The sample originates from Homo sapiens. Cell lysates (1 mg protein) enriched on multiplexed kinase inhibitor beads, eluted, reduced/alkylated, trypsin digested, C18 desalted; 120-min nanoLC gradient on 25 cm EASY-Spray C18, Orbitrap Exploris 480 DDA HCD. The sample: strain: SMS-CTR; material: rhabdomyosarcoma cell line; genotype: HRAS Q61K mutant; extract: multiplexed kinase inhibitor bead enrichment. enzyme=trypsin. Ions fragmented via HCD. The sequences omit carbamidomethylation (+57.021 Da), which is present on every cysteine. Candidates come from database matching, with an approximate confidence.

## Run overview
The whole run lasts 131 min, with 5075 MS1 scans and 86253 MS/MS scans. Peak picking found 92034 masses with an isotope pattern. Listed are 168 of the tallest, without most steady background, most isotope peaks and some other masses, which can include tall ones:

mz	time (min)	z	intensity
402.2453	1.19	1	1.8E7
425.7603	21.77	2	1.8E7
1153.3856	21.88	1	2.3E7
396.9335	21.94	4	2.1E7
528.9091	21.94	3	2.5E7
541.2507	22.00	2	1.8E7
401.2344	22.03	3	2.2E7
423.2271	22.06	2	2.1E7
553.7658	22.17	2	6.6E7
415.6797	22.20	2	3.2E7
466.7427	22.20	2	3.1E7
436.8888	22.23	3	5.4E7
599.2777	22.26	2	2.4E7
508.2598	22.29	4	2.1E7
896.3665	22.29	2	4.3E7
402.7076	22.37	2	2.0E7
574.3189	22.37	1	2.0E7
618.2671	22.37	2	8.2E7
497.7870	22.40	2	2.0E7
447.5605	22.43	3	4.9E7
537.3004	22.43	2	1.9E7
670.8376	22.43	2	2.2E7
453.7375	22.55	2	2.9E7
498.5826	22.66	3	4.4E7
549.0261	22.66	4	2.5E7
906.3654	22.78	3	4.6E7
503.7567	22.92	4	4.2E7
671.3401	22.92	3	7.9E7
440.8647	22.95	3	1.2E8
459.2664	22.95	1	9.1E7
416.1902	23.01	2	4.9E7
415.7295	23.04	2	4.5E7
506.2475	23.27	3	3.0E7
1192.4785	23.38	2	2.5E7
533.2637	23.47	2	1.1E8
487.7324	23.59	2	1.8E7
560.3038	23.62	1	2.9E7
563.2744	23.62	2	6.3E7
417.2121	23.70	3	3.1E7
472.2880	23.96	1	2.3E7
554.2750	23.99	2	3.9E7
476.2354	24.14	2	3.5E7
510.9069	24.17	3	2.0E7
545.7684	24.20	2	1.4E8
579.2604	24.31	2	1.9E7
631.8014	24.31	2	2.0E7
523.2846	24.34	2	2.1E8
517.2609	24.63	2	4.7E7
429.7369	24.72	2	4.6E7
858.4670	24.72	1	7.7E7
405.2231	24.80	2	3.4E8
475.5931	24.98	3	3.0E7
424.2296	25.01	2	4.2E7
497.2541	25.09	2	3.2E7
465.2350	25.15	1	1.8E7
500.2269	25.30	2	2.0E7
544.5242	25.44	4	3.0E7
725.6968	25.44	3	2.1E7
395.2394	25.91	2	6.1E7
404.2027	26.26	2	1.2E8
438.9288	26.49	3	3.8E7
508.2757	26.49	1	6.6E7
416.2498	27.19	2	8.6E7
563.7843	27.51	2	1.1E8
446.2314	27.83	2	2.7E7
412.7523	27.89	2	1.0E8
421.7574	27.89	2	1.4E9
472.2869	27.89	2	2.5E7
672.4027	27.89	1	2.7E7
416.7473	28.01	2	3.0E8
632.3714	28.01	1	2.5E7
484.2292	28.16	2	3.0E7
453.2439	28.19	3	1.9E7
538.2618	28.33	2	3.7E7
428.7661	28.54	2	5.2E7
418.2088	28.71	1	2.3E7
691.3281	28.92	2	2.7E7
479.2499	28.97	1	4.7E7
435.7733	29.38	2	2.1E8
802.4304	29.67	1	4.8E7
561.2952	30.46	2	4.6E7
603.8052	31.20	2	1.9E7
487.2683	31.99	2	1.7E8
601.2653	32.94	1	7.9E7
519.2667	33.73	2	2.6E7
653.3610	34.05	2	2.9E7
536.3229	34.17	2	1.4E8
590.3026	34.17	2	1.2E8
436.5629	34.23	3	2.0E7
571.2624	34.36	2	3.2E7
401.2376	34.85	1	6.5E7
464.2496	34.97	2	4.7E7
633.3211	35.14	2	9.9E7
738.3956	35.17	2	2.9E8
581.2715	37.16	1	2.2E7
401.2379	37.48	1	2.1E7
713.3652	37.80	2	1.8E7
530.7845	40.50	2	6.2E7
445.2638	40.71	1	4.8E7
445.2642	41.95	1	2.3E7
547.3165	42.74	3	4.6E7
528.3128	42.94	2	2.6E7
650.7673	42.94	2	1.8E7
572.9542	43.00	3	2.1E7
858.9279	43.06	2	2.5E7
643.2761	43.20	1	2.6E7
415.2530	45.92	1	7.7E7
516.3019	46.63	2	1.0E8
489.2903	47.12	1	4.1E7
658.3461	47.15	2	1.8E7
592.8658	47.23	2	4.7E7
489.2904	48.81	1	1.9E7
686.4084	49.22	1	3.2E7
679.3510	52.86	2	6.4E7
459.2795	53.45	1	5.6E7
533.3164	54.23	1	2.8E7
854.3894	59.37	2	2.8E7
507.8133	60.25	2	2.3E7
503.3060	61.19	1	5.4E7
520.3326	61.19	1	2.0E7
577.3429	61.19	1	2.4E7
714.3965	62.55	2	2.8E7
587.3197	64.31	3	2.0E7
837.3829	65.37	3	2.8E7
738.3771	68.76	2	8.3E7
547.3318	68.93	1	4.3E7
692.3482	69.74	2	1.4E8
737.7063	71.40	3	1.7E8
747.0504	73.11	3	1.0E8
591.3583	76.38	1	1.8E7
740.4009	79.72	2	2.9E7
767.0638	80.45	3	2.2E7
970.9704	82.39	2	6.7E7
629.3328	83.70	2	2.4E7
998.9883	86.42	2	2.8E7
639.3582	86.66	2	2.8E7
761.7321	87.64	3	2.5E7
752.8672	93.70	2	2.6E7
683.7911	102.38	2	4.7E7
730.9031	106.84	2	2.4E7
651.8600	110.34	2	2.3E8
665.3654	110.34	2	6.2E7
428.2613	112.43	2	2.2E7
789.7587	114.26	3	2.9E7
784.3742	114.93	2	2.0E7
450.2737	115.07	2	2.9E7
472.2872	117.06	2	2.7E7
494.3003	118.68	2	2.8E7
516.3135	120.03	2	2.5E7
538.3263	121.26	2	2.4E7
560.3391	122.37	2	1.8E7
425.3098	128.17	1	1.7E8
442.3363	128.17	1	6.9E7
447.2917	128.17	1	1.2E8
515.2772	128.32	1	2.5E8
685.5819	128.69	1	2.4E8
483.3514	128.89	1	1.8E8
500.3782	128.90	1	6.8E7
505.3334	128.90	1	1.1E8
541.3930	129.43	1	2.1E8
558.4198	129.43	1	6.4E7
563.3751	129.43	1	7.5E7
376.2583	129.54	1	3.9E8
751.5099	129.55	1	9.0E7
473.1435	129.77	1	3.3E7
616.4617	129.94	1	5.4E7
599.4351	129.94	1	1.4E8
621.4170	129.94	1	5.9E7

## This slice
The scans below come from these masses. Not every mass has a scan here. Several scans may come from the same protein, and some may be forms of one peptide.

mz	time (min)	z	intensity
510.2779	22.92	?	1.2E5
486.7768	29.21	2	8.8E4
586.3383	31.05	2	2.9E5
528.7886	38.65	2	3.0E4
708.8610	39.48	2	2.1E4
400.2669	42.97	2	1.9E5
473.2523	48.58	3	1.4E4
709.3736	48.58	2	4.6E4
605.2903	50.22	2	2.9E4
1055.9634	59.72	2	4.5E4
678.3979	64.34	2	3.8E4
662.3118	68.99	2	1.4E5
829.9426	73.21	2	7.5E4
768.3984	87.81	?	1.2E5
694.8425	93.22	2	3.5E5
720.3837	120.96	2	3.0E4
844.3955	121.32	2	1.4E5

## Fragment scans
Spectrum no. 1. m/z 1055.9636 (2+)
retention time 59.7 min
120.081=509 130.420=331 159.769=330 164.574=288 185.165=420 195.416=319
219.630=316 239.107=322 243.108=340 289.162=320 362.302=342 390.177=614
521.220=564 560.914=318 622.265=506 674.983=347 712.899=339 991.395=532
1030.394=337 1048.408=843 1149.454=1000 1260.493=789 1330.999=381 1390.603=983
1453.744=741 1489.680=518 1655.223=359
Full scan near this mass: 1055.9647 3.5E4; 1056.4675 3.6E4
Call: MTFNQVIQTGPDEEGSDDK
Conf.: fairly high, 90%
Source protein: Importin-7 (IPO7, O95373)
Peak assignments: y11 (1149.454), y13 (1390.603), y10 (1048.408), y12-NH3 (1260.493), internal-FNQ (390.177), y5 (521.220), y9 (991.395), y14 (1489.680), imm. F (120.081), b5 (622.265), internal-NQ (243.108), y10-H2O (1030.394)

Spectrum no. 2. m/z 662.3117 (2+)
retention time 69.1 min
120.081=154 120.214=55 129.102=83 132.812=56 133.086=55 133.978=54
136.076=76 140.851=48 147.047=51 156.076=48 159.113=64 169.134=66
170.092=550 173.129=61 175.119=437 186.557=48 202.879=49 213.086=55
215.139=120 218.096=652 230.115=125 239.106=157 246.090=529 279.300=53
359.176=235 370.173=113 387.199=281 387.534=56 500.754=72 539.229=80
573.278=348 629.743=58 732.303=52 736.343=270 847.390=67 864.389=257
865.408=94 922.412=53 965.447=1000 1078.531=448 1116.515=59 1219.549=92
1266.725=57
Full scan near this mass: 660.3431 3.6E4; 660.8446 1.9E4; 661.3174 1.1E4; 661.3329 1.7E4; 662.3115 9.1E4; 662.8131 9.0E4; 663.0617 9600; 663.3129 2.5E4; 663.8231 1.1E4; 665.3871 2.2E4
Call: NMITQYWPDR
Conf.: high, 99%
Source protein: Importin-7 (IPO7, O95373)
Peak assignments: y7 (965.447), a2 (218.096), b2 (246.090), y8 (1078.531), y1 (175.119), y4 (573.278), y3 (387.199), y5 (736.343), b3 (359.176), internal-TQ (230.115), internal-IT (215.139), y3-NH3 (370.173), imm. Y (136.076), internal-PD (213.086)

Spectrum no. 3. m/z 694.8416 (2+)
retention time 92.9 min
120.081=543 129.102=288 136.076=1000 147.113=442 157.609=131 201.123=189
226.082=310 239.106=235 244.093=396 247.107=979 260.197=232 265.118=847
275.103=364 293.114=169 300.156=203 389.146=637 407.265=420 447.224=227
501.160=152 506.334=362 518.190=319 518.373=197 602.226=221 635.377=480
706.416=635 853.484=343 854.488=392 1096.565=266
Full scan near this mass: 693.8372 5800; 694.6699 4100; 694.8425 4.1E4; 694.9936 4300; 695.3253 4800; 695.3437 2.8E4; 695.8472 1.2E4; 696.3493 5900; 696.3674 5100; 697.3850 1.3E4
Call: EYNEFAEVFLK
Conf.: high, 99%
Source protein: Importin-7 (IPO7, O95373)
Peak assignments: imm. Y (136.076), a2 (265.118), b3-H2O (389.146), y6 (706.416), imm. F (120.081), y5 (635.377), y1 (147.113), y3 (407.265), internal-NE (244.093), b2-H2O (275.103), y4 (506.334), y7 (853.484), b4-H2O (518.190), internal-NE-H2O (226.082), y1-H2O (129.102), y9 (1096.565), y2 (260.197), internal-FAEV (447.224), internal-AEV (300.156), b2 (293.114)

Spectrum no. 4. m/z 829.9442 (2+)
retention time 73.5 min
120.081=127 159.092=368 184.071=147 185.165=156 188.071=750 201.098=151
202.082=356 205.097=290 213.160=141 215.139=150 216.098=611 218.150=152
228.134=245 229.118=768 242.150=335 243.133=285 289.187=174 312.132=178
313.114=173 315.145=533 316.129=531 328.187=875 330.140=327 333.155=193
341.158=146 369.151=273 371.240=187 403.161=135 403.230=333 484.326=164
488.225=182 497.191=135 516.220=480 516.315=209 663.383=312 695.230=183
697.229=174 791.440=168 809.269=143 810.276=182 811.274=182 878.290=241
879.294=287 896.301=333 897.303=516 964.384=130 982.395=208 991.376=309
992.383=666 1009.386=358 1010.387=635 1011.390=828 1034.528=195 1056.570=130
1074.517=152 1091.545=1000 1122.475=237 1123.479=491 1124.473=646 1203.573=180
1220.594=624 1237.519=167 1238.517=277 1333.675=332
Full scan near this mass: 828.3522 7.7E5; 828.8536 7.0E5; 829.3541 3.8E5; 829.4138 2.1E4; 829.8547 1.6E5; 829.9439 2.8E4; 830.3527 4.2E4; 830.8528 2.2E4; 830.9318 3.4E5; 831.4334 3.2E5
Call: LQITM(+15.99)SEQLDLPVR
Conf.: low, 50%
Source protein: Importin-7 (IPO7, O95373), if the peptide is right
Peak assignments: b2 (242.150), y3 (371.240), y4 (484.326), y9 (1056.570)

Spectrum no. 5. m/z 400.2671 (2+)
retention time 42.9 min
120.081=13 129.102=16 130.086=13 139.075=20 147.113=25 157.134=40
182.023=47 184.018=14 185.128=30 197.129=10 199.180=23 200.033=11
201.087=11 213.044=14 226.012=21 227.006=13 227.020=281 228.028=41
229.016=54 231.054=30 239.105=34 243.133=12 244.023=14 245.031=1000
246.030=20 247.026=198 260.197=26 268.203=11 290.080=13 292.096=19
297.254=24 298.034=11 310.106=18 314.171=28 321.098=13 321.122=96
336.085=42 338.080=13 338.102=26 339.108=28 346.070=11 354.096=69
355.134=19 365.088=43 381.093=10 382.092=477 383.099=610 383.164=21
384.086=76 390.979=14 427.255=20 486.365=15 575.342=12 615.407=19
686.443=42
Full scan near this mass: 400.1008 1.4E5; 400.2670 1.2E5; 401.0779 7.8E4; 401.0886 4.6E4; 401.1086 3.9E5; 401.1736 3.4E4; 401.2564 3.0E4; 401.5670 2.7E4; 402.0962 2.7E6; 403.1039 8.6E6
Call: LAEILLK
Conf.: fairly high, 90%
Source protein: Importin-7 (IPO7, O95373) (or a close relative)
Peak assignments: y6 (686.443), a2 (157.134), b2 (185.128), b3 (314.171), y2 (260.197), y1 (147.113), b4 (427.255), y5 (615.407), y1-H2O (129.102), y4 (486.365), y1-NH3 (130.086)

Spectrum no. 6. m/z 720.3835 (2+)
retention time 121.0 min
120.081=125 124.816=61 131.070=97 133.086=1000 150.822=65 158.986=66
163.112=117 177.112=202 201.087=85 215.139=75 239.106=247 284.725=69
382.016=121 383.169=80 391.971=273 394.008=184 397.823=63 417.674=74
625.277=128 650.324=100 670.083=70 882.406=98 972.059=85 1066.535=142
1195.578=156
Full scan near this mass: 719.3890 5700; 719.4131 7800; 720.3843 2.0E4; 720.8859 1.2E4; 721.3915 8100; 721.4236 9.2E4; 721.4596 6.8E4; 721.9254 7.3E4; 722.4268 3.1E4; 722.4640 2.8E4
Call: DGALHMIGSLAEIL
Conf.: fairly high, 85%
Source protein: Importin-7 (IPO7, O95373)
Peak assignments: b12 (1195.578), b11 (1066.535), b6 (625.277), b9 (882.406)

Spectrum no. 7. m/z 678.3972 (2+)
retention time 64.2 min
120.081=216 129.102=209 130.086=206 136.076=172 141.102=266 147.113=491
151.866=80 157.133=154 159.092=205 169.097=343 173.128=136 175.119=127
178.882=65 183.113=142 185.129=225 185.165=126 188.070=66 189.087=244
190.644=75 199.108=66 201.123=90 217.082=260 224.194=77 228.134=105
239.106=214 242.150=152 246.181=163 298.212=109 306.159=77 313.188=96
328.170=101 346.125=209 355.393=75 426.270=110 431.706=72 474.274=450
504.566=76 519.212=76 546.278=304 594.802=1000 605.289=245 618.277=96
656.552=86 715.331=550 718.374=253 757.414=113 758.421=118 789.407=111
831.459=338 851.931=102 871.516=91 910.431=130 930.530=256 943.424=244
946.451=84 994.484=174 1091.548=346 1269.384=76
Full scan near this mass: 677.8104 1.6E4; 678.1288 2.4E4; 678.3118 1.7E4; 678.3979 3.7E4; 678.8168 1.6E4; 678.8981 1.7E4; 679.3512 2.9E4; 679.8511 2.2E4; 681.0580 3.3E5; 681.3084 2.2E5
Call: IALQVLISNQEK
Conf.: high, 99%
Source protein: Importin-7 (IPO7, O95373)
Peak assignments: y1 (147.113), y7 (831.459), y8 (930.530), y6 (718.374), y5 (605.289), b2 (185.129), y1-H2O (129.102), y1-NH3 (130.086), a2 (157.133), b4 (426.270), b3 (298.212), internal-ALQ (313.188)

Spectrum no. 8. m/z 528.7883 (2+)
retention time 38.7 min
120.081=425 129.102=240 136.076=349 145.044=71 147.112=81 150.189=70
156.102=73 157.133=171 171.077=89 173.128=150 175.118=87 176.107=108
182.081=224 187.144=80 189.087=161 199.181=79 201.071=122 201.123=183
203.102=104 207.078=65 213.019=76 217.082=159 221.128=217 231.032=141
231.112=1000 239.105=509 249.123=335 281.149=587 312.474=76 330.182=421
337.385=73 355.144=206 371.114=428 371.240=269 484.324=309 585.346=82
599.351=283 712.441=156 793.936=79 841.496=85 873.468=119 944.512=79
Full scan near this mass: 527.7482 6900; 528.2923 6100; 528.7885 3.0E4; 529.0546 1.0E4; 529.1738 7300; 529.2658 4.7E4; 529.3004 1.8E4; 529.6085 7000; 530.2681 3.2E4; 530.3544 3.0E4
Call: SEQLDLPVR
Conf.: high, 99%
Source protein: Importin-7 (IPO7, O95373)
Peak assignments: y4 (484.324), y5 (599.351), y3 (371.240), a2 (189.087), b2 (217.082), y6 (712.441), y1 (175.118)

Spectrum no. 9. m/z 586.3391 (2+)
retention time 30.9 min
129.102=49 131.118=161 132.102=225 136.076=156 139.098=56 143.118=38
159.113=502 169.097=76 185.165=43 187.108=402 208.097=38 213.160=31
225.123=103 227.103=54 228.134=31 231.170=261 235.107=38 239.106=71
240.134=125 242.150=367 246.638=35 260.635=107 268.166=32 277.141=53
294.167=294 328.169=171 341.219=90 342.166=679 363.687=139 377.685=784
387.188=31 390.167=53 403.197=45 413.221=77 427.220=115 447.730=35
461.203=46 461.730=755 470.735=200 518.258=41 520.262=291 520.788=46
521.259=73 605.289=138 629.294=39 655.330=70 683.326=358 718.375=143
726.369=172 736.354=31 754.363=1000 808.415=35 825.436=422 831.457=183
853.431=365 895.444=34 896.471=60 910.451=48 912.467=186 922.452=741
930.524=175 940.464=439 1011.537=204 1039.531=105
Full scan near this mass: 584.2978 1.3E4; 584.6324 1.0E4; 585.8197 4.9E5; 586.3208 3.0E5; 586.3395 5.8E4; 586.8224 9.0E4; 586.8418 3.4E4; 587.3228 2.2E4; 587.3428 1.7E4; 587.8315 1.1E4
Relative to scan 7, the neutral mass is about 184.12 Da lighter. The peaks in common include scan 7's y5, y6, y7 and y8. Shifted by that mass: scan 7's b4 to 242.150 (b2 here).
Call: LQVLISNQEK
Conf.: fairly high, 85%
Source protein: Importin-7 (IPO7, O95373)
Peak assignments: b2 (242.150), y7 (831.457), y8 (930.524), y6 (718.375), y5 (605.289), b2-NH3 (225.123), b3 (341.219), y1-H2O (129.102), y9-H2O^2 (520.788), y4 (518.258), y3-NH3 (387.188)

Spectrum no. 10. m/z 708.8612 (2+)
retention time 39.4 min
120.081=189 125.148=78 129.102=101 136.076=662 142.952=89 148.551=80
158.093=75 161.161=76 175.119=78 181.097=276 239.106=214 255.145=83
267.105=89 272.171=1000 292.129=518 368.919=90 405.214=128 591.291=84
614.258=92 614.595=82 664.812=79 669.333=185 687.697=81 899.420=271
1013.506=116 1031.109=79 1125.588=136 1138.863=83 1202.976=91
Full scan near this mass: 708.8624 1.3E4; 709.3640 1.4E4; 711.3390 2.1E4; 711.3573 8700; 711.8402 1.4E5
Call: YQILTEPNADPR
Conf.: high, 99%
Source protein: Importin-7 (IPO7, O95373)
Peak assignments: y2 (272.171), imm. Y (136.076), b2 (292.129), y8 (899.420), y6 (669.333), y10 (1125.588), b3 (405.214), b9-NH3 (1013.506), y2-NH3 (255.145), y1 (175.119), y1-NH3 (158.093)

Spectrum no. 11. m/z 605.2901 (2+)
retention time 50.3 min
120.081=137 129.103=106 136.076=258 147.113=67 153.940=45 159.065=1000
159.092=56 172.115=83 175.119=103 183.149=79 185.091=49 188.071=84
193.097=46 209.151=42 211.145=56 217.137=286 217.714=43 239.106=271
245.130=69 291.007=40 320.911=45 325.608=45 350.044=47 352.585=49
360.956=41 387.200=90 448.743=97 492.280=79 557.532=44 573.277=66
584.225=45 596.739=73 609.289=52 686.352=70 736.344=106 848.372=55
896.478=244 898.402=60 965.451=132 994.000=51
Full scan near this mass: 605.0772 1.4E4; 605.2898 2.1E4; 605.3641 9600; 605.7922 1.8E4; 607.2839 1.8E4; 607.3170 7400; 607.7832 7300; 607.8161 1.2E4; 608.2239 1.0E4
Relative to scan 2, the neutral mass is about 114.04 Da lighter. Recurring here: that scan's y1, y3, y4, y5 and y7. Moved by the same mass: that scan's b3 to 245.130 (b2 here).
Call: MITQYWPDR
Conf.: high, 99%
Source protein: Importin-7 (IPO7, O95373)
Peak assignments: a2 (217.137), imm. Y (136.076), y7 (965.451), y5 (736.344), y1 (175.119), y3 (387.200), b2 (245.130), y4 (573.277), imm. W (159.092)

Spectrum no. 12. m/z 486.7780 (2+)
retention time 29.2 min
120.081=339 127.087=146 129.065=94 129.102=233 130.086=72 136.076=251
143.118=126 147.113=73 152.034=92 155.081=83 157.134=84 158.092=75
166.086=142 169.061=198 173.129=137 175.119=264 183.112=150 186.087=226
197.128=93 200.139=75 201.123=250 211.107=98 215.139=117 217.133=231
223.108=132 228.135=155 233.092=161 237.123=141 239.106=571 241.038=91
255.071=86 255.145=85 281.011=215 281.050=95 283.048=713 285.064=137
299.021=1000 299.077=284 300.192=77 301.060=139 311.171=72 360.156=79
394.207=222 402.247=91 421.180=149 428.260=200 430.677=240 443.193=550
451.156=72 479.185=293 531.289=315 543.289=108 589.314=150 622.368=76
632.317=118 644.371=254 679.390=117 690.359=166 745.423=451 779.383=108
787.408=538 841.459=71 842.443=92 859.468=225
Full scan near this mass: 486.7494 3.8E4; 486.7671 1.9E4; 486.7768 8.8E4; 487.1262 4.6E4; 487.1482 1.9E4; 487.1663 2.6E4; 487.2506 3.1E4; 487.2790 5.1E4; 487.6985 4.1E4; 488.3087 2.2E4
Call: LNTLENLR
Conf.: high, 99%
Source protein: Importin-7 (IPO7, O95373)
Peak assignments: y6 (745.423), y4 (531.289), y1 (175.119), y5 (644.371), y7 (859.468), b2 (228.135), b2-NH3 (211.107), y7-NH3 (842.443), y3 (402.247), y1-NH3 (158.092), a2 (200.139), b3-H2O (311.171), y7-H2O (841.459)

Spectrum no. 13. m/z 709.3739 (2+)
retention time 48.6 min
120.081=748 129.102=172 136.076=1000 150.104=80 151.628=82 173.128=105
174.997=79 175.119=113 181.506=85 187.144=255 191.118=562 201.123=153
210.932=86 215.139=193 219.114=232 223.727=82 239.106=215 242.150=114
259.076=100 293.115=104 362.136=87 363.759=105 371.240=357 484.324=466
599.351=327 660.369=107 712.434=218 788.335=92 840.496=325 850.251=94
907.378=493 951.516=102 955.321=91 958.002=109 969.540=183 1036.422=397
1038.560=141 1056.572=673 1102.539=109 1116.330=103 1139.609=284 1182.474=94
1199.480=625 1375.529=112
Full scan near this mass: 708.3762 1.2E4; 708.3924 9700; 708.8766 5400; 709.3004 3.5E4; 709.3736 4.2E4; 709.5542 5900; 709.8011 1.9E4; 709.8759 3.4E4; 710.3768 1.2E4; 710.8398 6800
Compared with scan 8, this peptide measures about 361.17 Da heavier. The peaks in common include that scan's y1, y3, y4, y5 and y6.
Call: ITM(+15.99)SEQLDLPVR
Conf.: high, 99%
Source protein: Importin-7 (IPO7, O95373)
Peak assignments: y9 (1056.572), y4 (484.324), y3 (371.240), y5 (599.351), y7 (840.496), y10-CH4SO (1139.609), a2 (187.144), y6 (712.434), b2 (215.139), y8 (969.540), y9-H2O (1038.560), y1 (175.119)

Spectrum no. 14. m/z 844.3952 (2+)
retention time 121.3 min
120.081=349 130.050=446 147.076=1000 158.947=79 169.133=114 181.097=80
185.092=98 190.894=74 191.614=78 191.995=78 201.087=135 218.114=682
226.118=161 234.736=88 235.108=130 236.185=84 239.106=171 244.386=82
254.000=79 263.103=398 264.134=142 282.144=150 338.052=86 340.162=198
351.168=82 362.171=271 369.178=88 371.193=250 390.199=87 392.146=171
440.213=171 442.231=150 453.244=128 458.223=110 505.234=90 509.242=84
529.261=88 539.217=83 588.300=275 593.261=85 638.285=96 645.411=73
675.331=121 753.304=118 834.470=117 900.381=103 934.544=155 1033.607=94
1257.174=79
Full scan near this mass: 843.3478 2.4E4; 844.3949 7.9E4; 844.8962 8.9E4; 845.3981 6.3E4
Call: FDVFEDFISPTTAAQ
Conf.: high, 99%
Source protein: Importin-7 (IPO7, O95373)
Peak assignments: y1 (147.076), y2 (218.114), y1-NH3 (130.050), b2 (263.103), imm. F (120.081), y6 (588.300), b3 (362.171), internal-PTTA (371.193), internal-FED (392.146), internal-PTTAA (442.231), y2-NH3 (201.087), a2 (235.108), y7 (675.331), b6 (753.304), b7 (900.381), internal-SP (185.092), b5 (638.285), internal-EDFI (505.234), y4 (390.199), b4 (509.242), internal-FEDF (539.217)

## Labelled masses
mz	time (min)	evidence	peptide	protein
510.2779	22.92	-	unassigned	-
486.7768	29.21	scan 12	LNTLENLR	IPO7
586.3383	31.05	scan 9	LQVLISNQEK	IPO7
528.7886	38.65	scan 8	SEQLDLPVR	IPO7
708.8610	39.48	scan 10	YQILTEPNADPR	IPO7
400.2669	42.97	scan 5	LAEILLK	IPO7 (or a close relative)
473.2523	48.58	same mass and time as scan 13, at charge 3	ITM(+15.99)SEQLDLPVR	IPO7
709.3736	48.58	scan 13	ITM(+15.99)SEQLDLPVR	IPO7
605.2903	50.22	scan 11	MITQYWPDR	IPO7
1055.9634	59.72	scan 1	MTFNQVIQTGPDEEGSDDK	IPO7
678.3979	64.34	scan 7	IALQVLISNQEK	IPO7
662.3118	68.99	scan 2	NMITQYWPDR	IPO7
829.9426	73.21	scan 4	LQITM(+15.99)SEQLDLPVR (only a guess)	IPO7, if the peptide is right
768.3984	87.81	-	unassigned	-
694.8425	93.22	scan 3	EYNEFAEVFLK	IPO7
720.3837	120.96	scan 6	DGALHMIGSLAEIL	IPO7
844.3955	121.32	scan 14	FDVFEDFISPTTAAQ	IPO7

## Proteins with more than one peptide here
- Scans 1, 2, 3, 5, 6, 7, 8, 9, 10, 11, 12, 13 and 14: 13 peptides of Importin-7 (IPO7, O95373). These scans cover residues 42-53, 62-71, 284-294, 380-394, 416-427, 430-445, 519-530, 586-604 and 798-805 of its 1038 residues. 1 of the peptides could also come from a close relative. Scan 4 may belong here too.